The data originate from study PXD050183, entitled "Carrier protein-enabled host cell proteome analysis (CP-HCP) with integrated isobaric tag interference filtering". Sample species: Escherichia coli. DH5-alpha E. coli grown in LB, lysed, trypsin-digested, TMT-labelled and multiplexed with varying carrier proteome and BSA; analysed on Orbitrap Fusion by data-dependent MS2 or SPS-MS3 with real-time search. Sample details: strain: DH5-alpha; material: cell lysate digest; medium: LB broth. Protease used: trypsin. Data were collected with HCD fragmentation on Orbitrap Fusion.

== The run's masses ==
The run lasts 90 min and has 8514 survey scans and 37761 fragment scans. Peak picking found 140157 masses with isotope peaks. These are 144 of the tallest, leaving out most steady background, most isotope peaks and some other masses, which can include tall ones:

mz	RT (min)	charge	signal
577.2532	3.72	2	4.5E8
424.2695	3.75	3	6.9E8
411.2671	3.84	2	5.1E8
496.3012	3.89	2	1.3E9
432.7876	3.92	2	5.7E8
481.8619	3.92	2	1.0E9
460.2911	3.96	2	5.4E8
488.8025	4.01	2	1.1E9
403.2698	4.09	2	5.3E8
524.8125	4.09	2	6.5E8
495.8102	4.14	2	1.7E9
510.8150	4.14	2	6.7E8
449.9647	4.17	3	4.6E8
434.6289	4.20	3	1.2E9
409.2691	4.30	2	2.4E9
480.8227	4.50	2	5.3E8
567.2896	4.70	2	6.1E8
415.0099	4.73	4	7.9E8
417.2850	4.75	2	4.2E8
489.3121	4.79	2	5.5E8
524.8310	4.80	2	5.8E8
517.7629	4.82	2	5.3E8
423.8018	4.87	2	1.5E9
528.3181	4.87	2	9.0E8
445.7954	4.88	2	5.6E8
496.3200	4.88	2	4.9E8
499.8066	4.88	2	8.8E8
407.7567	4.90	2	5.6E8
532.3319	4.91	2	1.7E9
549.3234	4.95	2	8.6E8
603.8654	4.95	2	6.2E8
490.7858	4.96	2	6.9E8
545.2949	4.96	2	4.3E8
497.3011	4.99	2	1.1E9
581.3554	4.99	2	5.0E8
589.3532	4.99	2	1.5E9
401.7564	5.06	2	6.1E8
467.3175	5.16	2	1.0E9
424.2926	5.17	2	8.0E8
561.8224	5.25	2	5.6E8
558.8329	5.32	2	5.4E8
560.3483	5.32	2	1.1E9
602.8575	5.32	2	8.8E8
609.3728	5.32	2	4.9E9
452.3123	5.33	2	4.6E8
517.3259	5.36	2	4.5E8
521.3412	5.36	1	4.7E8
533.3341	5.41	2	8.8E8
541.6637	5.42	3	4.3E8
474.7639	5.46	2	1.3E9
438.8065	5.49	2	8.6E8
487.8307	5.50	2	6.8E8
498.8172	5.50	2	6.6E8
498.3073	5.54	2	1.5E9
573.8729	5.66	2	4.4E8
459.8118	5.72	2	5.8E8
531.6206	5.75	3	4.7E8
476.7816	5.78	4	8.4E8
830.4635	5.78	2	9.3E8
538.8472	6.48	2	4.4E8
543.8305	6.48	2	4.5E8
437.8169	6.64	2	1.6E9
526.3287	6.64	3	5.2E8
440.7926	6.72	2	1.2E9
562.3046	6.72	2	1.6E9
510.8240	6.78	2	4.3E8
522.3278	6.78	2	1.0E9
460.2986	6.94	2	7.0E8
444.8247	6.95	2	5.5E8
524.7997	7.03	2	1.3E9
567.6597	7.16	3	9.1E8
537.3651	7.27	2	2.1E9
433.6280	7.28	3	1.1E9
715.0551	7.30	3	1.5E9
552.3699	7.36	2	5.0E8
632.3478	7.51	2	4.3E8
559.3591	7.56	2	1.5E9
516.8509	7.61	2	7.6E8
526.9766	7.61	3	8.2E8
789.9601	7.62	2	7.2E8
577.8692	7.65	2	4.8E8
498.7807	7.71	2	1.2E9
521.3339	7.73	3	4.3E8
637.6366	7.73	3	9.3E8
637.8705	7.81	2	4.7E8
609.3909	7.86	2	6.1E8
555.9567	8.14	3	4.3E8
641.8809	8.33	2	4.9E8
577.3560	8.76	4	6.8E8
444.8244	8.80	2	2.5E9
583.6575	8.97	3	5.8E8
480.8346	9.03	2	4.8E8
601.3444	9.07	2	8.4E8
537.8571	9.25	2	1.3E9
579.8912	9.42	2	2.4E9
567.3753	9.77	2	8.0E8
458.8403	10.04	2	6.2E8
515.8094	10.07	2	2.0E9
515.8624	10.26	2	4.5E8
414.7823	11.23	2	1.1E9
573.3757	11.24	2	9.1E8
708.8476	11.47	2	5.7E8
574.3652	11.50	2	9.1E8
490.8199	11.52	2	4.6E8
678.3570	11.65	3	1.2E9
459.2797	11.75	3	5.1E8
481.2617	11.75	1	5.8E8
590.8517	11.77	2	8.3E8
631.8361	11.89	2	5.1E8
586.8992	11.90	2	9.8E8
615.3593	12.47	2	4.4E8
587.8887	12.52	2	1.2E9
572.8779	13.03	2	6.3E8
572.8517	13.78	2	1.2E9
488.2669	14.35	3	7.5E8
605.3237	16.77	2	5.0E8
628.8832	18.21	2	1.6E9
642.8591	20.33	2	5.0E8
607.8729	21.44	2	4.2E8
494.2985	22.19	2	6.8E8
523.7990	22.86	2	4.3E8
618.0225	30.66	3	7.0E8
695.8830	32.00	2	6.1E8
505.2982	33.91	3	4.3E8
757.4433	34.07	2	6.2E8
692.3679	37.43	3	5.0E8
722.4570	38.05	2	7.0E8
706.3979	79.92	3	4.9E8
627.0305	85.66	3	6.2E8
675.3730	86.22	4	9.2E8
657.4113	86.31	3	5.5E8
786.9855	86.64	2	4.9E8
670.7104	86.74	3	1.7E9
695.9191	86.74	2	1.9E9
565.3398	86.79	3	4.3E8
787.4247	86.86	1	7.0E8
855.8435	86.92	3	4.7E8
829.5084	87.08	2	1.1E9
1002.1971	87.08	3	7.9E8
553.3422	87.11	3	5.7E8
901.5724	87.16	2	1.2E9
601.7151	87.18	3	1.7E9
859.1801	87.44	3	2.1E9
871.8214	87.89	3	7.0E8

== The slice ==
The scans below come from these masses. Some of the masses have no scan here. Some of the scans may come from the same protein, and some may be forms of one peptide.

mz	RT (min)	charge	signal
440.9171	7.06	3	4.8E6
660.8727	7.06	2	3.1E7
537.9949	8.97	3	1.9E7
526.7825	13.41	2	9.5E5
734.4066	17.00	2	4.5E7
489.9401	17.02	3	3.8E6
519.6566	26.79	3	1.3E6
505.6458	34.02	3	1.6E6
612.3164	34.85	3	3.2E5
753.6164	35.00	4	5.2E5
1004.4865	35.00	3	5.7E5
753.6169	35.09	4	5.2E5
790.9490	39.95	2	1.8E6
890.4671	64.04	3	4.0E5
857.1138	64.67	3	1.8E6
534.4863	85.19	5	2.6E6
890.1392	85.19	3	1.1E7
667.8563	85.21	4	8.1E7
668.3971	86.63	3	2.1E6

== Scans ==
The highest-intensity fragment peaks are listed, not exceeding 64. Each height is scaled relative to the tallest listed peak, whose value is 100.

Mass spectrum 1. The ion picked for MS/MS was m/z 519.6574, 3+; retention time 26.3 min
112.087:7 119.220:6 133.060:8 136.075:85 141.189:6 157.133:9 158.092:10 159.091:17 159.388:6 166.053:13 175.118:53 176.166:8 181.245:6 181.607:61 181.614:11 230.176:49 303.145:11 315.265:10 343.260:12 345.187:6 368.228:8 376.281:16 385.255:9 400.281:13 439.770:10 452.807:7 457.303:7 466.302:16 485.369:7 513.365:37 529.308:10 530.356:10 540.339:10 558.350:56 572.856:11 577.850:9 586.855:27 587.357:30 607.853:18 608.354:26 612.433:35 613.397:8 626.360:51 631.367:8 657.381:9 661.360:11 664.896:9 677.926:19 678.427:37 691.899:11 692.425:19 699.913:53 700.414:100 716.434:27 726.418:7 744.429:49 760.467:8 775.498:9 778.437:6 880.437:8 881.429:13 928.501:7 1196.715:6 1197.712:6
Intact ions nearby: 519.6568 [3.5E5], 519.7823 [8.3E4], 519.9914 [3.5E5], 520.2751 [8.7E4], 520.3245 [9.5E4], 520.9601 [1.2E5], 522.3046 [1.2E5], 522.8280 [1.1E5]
Call: [TMT6plex]-IGLVYRPGSPLR
Confidence: 99%
Competing matches: none
Marked peaks: Imm-Y = 136.08 | y1 = 175.12 | y6 = 626.36 | b3 = 513.37 | b4 = 612.43 | b9²⁺ isotope = 587.36 | b9²⁺ = 586.86 | y6-H2O = 608.35 | y11²⁺ = 607.85 | b6²⁺ = 466.30 | b2 = 400.28 | b1 = 343.26 | y1-NH3 = 158.09 | a1 = 315.27 | y5 = 529.31 | y3 = 385.26 | b5 = 775.50 | b9-H2O²⁺ = 577.85 | y3-NH3 = 368.23 | b6-H2O²⁺ = 457.30 | a3 = 485.37 | y8-NH3 = 928.50 | Imm-R-NH3 = 112.09

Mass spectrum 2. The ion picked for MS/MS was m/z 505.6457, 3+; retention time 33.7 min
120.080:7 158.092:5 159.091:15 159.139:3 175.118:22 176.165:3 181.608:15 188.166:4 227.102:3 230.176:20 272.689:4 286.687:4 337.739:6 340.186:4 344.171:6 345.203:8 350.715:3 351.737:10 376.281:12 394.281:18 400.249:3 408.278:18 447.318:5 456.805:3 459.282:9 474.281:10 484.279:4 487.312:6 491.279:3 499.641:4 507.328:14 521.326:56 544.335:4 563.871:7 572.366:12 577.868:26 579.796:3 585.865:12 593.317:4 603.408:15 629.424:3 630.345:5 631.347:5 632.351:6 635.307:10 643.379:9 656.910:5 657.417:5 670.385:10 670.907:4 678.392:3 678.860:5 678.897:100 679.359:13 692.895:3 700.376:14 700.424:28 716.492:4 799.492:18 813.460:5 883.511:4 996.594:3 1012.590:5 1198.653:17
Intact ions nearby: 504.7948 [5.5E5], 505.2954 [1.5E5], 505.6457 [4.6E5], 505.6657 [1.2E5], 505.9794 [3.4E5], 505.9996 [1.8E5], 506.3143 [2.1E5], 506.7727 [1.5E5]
Call: [TMT6plex]-DK[TMT6plex]LPELWR
Confidence: 99%
Competing matches: none
Marked peaks: b5²⁺ = 521.33 | b6²⁺ = 577.87 | y1 = 175.12 | b3²⁺ = 408.28 | Imm-W = 159.09 | y5 = 700.38 | y7²⁺ = 585.87 | y3 = 474.28 | b2²⁺ = 351.74 | b1 = 345.20 | y2-NH3 = 344.17 | y1-NH3 = 158.09 | y6 = 813.46 | b7²⁺ = 670.91 | parent-H2O³⁺ = 499.64 | b4²⁺ = 456.81
Likely interfering peptide: [TMT6plex]-QTIQVIVGAK[TMT6plex] (3+, m/z 505.66): y1 = 376.28 | y2 = 447.32 | b2 = 459.28 | b3 = 572.37 | y4 = 603.41 | b4 = 700.42 | y5 = 716.49 | b5 = 799.49

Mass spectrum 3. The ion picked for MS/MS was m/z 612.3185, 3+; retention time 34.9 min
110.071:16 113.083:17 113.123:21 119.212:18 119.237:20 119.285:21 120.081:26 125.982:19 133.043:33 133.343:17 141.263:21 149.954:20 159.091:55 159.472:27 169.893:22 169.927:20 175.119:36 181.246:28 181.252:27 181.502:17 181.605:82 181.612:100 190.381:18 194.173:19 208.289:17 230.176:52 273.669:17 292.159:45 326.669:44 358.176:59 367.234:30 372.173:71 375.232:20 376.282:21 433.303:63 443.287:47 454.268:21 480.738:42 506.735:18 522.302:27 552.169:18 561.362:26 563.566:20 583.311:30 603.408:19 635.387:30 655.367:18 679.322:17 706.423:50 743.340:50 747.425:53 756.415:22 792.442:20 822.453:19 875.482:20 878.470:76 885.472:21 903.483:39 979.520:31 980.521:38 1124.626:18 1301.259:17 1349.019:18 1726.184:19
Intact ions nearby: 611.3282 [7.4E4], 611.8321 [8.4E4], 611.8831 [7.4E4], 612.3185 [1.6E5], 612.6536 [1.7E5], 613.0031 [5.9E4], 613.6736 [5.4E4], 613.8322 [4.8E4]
Call: [TMT6plex]-HSEC[Carbamidomethyl]LTGDALFSLR
Confidence: 99%
Competing matches: none
Marked peaks: y8 = 878.47 | b4²⁺ = 372.17 | y6 = 706.42 | b4 = 743.34 | b3²⁺ = 292.16 | y9 isotope = 980.52 | y1 = 175.12 | Imm-C(cam) = 133.04 | y9 = 979.52 | y5 = 635.39 | b3 = 583.31 | b1 = 367.23 | y4 = 522.30 | Imm-F = 120.08 | b2 = 454.27 | y3 = 375.23 | Imm-H = 110.07

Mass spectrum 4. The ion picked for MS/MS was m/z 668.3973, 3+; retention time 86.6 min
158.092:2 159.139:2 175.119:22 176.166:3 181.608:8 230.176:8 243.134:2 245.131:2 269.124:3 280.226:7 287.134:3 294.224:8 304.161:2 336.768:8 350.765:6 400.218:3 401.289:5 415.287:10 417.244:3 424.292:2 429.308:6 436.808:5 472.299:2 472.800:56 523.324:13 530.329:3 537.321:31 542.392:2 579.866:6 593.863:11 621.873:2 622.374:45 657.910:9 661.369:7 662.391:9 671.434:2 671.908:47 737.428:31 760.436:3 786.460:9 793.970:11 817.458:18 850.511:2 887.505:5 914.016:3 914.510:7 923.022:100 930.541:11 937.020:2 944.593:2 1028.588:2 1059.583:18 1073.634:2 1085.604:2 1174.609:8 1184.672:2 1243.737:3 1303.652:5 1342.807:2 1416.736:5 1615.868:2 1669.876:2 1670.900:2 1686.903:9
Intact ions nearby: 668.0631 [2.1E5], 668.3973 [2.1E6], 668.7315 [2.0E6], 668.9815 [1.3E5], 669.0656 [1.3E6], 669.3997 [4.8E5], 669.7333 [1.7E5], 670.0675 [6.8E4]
Call: [TMT6plex]-K[TMT6plex]LEDELGVMLLER
Confidence: 99%
Competing matches: none
Marked peaks: b4²⁺ = 472.80 | b8²⁺ = 671.91 | b7²⁺ = 622.37 | b5²⁺ = 537.32 | b9²⁺ = 737.43 | y1 = 175.12 | y9 = 1059.58 | y7 = 817.46 | b6²⁺ = 593.86 | y8 = 930.54 | b10²⁺ = 793.97 | b3²⁺ = 415.29 | parent-H2O³⁺ = 662.39 | y10 = 1174.61 | b1²⁺ = 294.22 | y5 = 661.37 | b2²⁺ = 350.77 | y12 = 1416.74 | y11 = 1303.65 | y4 = 530.33 | y3-NH3 = 400.22 | y6 = 760.44 | y3 = 417.24 | b7 = 1243.74 | y2-NH3 = 287.13 | b5 = 1073.63 | b8 = 1342.81 | b11²⁺ = 850.51 | y1-NH3 = 158.09 | internal LE = 243.13 | internal ML = 245.13 | y2 = 304.16 | b4 = 944.59

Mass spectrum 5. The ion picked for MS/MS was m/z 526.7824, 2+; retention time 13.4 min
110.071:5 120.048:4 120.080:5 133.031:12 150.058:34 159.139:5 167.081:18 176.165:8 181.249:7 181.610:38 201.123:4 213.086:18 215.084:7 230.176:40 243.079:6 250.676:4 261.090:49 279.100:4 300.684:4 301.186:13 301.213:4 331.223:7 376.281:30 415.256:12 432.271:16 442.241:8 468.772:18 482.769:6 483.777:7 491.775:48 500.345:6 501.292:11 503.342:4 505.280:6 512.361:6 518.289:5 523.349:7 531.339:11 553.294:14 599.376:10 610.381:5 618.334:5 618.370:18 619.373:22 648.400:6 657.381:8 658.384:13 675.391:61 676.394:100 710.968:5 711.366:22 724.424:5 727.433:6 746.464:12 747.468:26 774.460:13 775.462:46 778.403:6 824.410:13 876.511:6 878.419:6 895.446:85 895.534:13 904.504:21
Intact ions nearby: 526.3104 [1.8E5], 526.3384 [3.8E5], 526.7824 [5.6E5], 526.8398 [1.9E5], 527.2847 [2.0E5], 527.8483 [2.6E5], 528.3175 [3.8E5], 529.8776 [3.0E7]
Call: not identified

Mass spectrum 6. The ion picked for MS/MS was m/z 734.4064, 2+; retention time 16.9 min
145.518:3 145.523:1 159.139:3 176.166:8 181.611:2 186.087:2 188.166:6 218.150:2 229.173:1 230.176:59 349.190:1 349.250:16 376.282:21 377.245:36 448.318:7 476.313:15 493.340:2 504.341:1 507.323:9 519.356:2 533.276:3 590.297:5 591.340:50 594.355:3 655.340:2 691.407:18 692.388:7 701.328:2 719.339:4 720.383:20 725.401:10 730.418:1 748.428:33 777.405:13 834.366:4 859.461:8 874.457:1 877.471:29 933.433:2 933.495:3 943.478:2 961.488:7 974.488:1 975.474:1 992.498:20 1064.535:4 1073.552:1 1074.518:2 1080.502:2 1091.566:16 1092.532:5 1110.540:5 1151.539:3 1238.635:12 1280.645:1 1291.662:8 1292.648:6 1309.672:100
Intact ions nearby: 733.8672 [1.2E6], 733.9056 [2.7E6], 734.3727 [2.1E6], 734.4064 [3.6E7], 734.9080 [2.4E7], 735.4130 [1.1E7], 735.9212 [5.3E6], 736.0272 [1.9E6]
Call: [TMT6plex]-FVDEGPSMK[TMT6plex]
Confidence: 99%
Competing matches: none
Marked peaks: b3 = 591.34 | b1 = 377.25 | y5 = 748.43 | y6 = 877.47 | y1 = 376.28 | y7 = 992.50 | b4 = 720.38 | y4 = 691.41 | y8 = 1091.57 | a1 = 349.25 | b2 = 476.31 | b5 = 777.41 | parent-H2O²⁺ = 725.40 | y2 = 507.32 | y6-H2O = 859.46 | b7 = 961.49 | a4 = 692.39 | a2 = 448.32 | b8 = 1092.53 | a8 = 1064.54 | y3 = 594.36 | a7 = 933.50 | b7-H2O = 943.48 | b8-H2O = 1074.52 | b6 = 874.46 | y8-H2O = 1073.55 | y5-H2O = 730.42 | y7-H2O = 974.49 | y7-NH3 = 975.47

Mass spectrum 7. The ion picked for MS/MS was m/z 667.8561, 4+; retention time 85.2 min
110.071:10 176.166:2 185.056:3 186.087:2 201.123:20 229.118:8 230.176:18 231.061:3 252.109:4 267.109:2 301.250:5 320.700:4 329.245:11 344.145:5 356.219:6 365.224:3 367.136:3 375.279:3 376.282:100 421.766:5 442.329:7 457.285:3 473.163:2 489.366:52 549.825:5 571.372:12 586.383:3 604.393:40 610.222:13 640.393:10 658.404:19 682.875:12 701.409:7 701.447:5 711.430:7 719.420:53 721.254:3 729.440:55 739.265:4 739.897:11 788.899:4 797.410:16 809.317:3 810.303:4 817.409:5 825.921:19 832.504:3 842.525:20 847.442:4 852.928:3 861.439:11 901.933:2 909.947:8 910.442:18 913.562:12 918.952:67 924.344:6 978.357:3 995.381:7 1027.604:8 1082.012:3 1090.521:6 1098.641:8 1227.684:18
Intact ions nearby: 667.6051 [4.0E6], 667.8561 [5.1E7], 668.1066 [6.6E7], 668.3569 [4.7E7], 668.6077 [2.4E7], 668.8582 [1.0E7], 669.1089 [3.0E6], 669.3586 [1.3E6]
Call: [TMT6plex]-VLESAIANAEHNDGADIDDLK[TMT6plex]
Confidence: 99%
Competing matches: none
Marked peaks: y1 = 376.28 | b16²⁺ = 918.95 | b5 = 729.44 | y4 = 719.42 | y2 = 489.37 | y3 = 604.39 | b6 = 842.53 | internal DI-CO = 201.12 | b14²⁺ = 825.92 | b4 = 658.40 | b16-NH3²⁺ = 910.44 | b10 = 1227.68 | b13²⁺ = 797.41 | b3 = 571.37 | b11²⁺ = 682.88 | b7 = 913.56 | b12²⁺ = 739.90 | b15²⁺ = 861.44 | b1 = 329.25 | Imm-H = 110.07 | b4-H2O = 640.39 | b9 = 1098.64 | b8 = 1027.60 | internal DI = 229.12 | b16-H2O²⁺ = 909.95 | b2 = 442.33 | y4-H2O = 701.41 | b5-H2O = 711.43 | b19²⁺ = 1090.52 | internal DID = 344.15 | b14-NH3²⁺ = 817.41 | a1 = 301.25 | a5 = 701.45 | internal HN = 252.11 | b13-NH3²⁺ = 788.90 | y5 = 832.50 | internal DD = 231.06 | b15-NH3²⁺ = 852.93 | internal HND = 367.14 | y3-H2O = 586.38 | b19-NH3²⁺ = 1082.01 | internal AN = 186.09 | internal EH = 267.11

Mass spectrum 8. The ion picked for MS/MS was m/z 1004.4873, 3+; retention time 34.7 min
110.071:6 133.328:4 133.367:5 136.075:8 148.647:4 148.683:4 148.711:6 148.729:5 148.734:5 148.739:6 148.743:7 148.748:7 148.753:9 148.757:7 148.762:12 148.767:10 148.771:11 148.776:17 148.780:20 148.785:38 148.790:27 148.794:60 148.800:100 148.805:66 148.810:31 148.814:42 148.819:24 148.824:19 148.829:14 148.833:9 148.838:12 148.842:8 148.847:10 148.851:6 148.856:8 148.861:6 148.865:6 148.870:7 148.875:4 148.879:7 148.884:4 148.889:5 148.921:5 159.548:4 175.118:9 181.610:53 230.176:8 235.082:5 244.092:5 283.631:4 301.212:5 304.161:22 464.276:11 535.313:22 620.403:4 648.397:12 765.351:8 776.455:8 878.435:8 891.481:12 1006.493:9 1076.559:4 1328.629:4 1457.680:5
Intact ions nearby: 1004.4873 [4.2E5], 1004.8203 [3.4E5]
Call: [TMT6plex]-AYALQDQGYDTVEANHQLGFAADER
Confidence: 99%
Competing matches: none
Marked peaks: y2 = 304.16 | b3 = 535.31 | b4 = 648.40 | b6 = 891.48 | b2 = 464.28 | y1 = 175.12 | y9 = 1006.49 | y8 = 878.44 | y7 = 765.35 | b5 = 776.46 | Imm-Y = 136.08 | Imm-H = 110.07 | b1 = 301.21 | y13 = 1457.68 | b8 = 1076.56 | y12 = 1328.63

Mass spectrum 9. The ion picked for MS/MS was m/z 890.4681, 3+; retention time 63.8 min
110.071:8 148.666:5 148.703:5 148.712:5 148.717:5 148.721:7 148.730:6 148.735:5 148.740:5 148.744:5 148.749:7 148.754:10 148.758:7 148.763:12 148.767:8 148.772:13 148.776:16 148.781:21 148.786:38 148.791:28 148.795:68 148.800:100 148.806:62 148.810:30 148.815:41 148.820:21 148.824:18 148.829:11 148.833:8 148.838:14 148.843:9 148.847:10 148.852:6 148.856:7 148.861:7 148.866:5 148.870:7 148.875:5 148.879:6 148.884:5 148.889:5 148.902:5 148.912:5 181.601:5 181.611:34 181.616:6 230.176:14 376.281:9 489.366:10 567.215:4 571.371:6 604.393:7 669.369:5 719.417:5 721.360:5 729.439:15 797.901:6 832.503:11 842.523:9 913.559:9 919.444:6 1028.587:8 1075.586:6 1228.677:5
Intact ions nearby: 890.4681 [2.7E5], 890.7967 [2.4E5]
Compared with scan 7, the neutral mass is about 0.99 Da heavier. Shared peaks include that scan's b5, b6, b7, y1, y2, y3, y4 and y5. Shifted by that mass, divided by the ion's charge: that scan's b8 to 1028.59, b10 to 1228.68, b13²⁺ to 797.90, b16²⁺ to 919.44.
Call: [TMT6plex]-VLESAIAN[Deamidated]AEHNDGADIDDLK[TMT6plex]
Confidence: 90%
Competing matches: none
Marked peaks: b5 = 729.44 | y5 = 832.50 | y2 = 489.37 | y1 = 376.28 | b6 = 842.52 | b7 = 913.56 | b8 = 1028.59 | Imm-H = 110.07 | y3 = 604.39 | b16²⁺ = 919.44 | b3 = 571.37 | y8 = 1075.59 | b13²⁺ = 797.90 | b10 = 1228.68 | y4 = 719.42 | y11²⁺ = 721.36

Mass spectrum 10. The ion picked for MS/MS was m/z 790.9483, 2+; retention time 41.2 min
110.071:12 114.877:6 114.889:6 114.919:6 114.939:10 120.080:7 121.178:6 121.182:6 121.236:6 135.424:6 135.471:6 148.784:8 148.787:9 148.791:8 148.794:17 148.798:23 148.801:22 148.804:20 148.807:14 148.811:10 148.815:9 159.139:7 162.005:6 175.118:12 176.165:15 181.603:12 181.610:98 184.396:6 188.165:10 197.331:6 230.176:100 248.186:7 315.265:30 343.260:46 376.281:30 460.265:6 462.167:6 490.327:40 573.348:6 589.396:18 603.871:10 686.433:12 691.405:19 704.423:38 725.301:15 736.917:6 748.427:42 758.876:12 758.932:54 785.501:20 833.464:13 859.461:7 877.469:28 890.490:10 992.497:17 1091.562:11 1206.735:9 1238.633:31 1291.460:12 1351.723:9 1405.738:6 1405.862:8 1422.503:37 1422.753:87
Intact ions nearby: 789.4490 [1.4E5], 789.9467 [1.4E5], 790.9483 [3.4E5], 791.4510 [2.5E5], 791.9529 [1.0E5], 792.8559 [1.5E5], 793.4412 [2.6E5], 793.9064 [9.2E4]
Against scan 6, this peptide measures about 113.08 Da heavier. The peaks in common include that scan's y1, y4, y5, y6, y7 and y8. Moved by the same mass: that scan's b1 to 490.33 (b2 here), b2 to 589.40 (b3 here), b3 to 704.42 (b4 here), b4 to 833.46 (b5 here), b5 to 890.49 (b6 here).
Call: [TMT6plex]-IFVDEGPSMK[TMT6plex]
Confidence: 99%
Competing matches: none
Marked peaks: b1 = 343.26 | y5 = 748.43 | b2 = 490.33 | b4 = 704.42 | y9 = 1238.63 | a1 = 315.27 | y1 = 376.28 | y6 = 877.47 | y4 = 691.41 | b3 = 589.40 | y7 = 992.50 | b5 = 833.46 | y8 = 1091.56 | b6 = 890.49 | y6-H2O = 859.46 | Imm-F = 120.08

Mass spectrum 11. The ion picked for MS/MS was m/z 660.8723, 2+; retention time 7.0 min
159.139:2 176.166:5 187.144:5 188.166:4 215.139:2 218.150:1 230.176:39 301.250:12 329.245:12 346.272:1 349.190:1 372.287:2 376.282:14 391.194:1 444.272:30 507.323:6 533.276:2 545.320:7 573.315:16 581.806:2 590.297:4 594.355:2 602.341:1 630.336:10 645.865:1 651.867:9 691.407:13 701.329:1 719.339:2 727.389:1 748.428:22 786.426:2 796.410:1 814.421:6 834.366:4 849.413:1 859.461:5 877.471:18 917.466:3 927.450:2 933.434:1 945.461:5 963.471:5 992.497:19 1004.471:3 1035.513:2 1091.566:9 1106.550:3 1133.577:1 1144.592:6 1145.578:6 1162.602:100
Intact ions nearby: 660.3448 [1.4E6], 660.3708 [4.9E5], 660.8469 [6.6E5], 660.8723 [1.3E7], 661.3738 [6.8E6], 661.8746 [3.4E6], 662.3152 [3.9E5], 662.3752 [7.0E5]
Compared with scan 6, the neutral mass is about 147.07 Da lighter. The peaks in common include that scan's y1, y2, y3, y4, y5, y6 and y7. Moved by the same mass: that scan's b2 to 329.25 (b1 here), b3 to 444.27 (b2 here), b4 to 573.32 (b3 here), b5 to 630.34 (b4 here), b6 to 727.39 (b5 here).
Call: [TMT6plex]-VDEGPSMK[TMT6plex]
Confidence: 99%
Competing matches: none
Marked peaks: b2 = 444.27 | y5 = 748.43 | y7 = 992.50 | y6 = 877.47 | b3 = 573.32 | y1 = 376.28 | y4 = 691.41 | a1 = 301.25 | b1 = 329.25 | b4 = 630.34 | parent-H2O²⁺ = 651.87 | a3 = 545.32 | b6 = 814.42 | y2 = 507.32 | b7 = 945.46 | y6-H2O = 859.46 | a7 = 917.47 | a6 = 786.43 | y3 = 594.36 | b7-H2O = 927.45 | b6-H2O = 796.41 | b5 = 727.39 | a4 = 602.34

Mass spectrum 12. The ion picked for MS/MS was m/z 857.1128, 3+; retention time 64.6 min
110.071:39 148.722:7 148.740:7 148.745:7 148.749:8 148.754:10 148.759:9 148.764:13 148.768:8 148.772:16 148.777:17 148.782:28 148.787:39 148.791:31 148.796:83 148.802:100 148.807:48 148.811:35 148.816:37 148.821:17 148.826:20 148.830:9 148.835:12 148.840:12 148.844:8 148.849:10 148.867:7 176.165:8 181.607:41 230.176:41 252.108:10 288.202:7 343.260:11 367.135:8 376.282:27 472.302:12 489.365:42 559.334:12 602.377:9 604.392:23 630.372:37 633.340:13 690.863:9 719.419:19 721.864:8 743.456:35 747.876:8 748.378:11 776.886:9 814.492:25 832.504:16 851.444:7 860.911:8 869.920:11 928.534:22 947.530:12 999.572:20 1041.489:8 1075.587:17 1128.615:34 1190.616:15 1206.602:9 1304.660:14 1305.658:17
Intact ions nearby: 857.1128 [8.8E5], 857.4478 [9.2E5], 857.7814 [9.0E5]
Against scan 7, this peptide measures about 99.08 Da lighter. Shared peaks include scan 7's y1, y2, y3, y4 and y5. Moved by the same mass: scan 7's b2 to 343.26 (b1 here), b3 to 472.30 (b2 here), b4 to 559.33 (b3 here), b5 to 630.37 (b4 here), b6 to 743.46 (b5 here).
Call: [TMT6plex]-LESAIANAEHNDGADIDDLK[TMT6plex]
Confidence: 99%
Competing matches: none
Marked peaks: y2 = 489.37 | Imm-H = 110.07 | b4 = 630.37 | b5 = 743.46 | b9 = 1128.62 | y1 = 376.28 | b6 = 814.49 | y3 = 604.39 | b7 = 928.53 | b8 = 999.57 | y4 = 719.42 | y10 isotope = 1305.66 | y8 = 1075.59 | y5 = 832.50 | y9 = 1190.62 | y10 = 1304.66 | b10²⁺ = 633.34 | y6 = 947.53 | b2 = 472.30 | b3 = 559.33 | b1 = 343.26 | b12²⁺ isotope = 748.38 | y14-NH3²⁺ = 869.92 | a4 = 602.38 | y12-H2O²⁺ = 776.89 | b12²⁺ = 747.88 | b15-NH3²⁺ = 860.91 | parent-NH3³⁺ = 851.44

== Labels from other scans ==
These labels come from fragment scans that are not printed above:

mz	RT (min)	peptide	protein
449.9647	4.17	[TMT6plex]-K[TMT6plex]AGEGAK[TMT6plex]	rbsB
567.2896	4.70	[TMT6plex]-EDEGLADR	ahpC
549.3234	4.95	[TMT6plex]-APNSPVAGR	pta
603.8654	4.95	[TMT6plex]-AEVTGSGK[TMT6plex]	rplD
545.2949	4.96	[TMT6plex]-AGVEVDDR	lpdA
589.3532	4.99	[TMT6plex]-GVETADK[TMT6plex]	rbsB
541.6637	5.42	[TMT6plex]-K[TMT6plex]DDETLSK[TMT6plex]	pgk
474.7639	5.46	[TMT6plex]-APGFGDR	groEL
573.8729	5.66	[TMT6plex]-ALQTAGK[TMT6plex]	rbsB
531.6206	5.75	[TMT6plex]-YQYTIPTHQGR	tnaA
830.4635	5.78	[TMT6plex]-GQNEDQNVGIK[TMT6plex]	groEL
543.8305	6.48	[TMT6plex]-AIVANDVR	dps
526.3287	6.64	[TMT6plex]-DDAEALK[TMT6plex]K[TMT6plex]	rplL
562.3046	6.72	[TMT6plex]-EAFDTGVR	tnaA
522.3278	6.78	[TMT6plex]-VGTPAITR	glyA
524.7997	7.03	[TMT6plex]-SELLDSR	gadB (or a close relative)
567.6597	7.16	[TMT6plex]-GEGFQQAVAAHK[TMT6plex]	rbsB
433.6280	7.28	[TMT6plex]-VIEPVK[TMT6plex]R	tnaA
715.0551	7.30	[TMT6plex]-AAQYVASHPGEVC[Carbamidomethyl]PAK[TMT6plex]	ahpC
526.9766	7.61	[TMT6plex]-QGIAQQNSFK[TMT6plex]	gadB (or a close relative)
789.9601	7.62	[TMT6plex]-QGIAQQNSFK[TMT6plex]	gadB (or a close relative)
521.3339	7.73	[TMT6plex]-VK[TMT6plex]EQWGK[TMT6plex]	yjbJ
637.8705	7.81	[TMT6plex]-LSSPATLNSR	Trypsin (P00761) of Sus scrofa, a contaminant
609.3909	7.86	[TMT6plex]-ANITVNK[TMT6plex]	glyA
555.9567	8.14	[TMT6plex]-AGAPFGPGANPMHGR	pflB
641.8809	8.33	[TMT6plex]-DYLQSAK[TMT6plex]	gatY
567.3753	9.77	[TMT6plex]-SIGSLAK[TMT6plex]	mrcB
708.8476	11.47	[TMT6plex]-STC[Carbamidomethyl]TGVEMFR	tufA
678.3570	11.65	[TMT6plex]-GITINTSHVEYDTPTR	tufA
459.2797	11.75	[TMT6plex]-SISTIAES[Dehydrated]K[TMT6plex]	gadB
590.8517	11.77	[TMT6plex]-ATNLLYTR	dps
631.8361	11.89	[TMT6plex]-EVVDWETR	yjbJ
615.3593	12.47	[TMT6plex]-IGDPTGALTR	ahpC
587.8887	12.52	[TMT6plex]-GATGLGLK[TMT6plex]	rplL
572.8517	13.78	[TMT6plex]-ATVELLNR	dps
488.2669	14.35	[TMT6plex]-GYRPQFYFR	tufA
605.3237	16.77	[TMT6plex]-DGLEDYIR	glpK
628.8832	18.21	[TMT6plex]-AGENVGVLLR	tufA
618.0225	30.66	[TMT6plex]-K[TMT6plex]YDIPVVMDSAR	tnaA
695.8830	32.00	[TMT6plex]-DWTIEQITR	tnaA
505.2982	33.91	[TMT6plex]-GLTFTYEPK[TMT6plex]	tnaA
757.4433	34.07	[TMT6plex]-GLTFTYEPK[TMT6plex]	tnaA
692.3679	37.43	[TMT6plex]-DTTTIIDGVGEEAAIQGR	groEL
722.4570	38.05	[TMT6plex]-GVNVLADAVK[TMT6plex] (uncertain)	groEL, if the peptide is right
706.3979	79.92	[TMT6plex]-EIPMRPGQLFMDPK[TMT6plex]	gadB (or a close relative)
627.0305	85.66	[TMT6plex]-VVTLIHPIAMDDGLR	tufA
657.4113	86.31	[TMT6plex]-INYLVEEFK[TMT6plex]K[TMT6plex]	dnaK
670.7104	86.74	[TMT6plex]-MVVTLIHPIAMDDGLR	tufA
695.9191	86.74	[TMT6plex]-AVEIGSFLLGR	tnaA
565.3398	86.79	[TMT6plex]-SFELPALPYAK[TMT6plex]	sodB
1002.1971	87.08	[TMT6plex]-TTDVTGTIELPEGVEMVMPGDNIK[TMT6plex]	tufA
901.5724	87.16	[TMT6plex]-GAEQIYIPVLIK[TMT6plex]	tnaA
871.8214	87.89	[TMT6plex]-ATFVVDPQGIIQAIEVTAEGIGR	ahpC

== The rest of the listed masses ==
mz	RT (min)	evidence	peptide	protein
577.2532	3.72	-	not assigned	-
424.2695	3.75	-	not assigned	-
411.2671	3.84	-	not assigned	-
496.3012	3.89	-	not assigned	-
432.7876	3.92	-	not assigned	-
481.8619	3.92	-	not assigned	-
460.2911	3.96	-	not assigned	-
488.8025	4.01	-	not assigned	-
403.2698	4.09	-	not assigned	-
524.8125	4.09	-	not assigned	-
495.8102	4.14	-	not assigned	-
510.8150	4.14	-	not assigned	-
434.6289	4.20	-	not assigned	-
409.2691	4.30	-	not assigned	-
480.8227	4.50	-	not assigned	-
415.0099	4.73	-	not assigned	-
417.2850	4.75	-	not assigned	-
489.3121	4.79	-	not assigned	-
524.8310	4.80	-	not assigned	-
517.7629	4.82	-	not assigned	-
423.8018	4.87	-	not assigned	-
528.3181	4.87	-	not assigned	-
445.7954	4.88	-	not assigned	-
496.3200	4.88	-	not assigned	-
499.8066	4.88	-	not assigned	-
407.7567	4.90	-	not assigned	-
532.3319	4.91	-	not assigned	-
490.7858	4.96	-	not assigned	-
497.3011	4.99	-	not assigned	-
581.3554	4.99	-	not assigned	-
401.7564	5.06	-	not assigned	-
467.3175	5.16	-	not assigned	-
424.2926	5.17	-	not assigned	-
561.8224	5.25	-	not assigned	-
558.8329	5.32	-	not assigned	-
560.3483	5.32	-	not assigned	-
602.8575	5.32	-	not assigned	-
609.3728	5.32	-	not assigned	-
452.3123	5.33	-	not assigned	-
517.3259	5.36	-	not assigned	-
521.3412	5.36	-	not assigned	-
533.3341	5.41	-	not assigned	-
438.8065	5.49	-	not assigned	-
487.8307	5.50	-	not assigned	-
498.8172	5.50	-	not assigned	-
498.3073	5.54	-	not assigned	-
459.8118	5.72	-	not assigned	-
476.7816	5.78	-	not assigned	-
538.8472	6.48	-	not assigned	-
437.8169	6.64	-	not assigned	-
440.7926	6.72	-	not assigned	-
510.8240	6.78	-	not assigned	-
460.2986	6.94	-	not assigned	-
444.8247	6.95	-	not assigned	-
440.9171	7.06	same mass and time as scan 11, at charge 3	[TMT6plex]-VDEGPSMK[TMT6plex]	rplV
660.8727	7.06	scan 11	[TMT6plex]-VDEGPSMK[TMT6plex]	rplV
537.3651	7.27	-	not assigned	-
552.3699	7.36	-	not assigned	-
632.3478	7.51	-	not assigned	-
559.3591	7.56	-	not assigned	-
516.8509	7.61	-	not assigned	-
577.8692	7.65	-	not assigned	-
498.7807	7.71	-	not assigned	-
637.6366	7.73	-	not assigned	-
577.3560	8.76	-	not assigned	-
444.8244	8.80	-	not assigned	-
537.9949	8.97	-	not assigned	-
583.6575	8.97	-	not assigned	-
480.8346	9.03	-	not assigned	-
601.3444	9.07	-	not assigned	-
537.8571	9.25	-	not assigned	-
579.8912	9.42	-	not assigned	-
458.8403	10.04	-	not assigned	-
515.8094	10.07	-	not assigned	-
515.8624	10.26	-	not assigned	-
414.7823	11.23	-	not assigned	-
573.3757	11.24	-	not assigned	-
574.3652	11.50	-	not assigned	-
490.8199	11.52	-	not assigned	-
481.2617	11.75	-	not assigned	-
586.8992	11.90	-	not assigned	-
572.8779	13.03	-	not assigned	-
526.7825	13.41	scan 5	not assigned	-
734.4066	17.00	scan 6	[TMT6plex]-FVDEGPSMK[TMT6plex]	rplV
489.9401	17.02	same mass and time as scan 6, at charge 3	[TMT6plex]-FVDEGPSMK[TMT6plex]	rplV
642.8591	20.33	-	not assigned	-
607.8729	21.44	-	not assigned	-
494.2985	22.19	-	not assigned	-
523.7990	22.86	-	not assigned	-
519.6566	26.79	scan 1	[TMT6plex]-IGLVYRPGSPLR	oxyR
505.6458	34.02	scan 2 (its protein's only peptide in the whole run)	[TMT6plex]-DK[TMT6plex]LPELWR	racR (rests on one peptide)
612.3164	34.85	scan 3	[TMT6plex]-HSEC[Carbamidomethyl]LTGDALFSLR	ribA
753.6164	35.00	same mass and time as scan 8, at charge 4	[TMT6plex]-AYALQDQGYDTVEANHQLGFAADER	ribA
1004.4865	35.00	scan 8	[TMT6plex]-AYALQDQGYDTVEANHQLGFAADER	ribA
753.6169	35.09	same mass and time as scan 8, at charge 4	[TMT6plex]-AYALQDQGYDTVEANHQLGFAADER	ribA
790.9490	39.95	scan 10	[TMT6plex]-IFVDEGPSMK[TMT6plex]	rplV
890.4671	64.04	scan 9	[TMT6plex]-VLESAIAN[Deamidated]AEHNDGADIDDLK[TMT6plex]	rplV
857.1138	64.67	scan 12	[TMT6plex]-LESAIANAEHNDGADIDDLK[TMT6plex]	rplV
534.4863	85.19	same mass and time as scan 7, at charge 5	[TMT6plex]-VLESAIANAEHNDGADIDDLK[TMT6plex]	rplV
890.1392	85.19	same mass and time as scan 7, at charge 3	[TMT6plex]-VLESAIANAEHNDGADIDDLK[TMT6plex]	rplV
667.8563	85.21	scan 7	[TMT6plex]-VLESAIANAEHNDGADIDDLK[TMT6plex]	rplV
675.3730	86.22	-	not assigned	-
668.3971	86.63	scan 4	[TMT6plex]-K[TMT6plex]LEDELGVMLLER	oxyR
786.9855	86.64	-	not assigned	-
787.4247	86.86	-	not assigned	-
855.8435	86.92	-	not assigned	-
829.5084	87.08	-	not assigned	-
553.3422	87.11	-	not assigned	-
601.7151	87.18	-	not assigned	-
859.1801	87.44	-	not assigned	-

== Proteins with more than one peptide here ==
- Scans 1 and 4: 2 peptides of Hydrogen peroxide-inducible genes activator (oxyR, P0ACQ6). These scans cover residues 38-50 and 268-279 of its 305 residues.
- Scans 3 and 8: 2 peptides of GTP cyclohydrolase-2 (ribA, P0A7I8). These scans cover residues 51-64 and 104-128 of its 196 residues.
- Scans 6, 7, 9, 10, 11 and 12: 5 peptides of Large ribosomal subunit protein uL22 (rplV, P61177). These scans cover residues 50-70 and 74-83 of its 110 residues.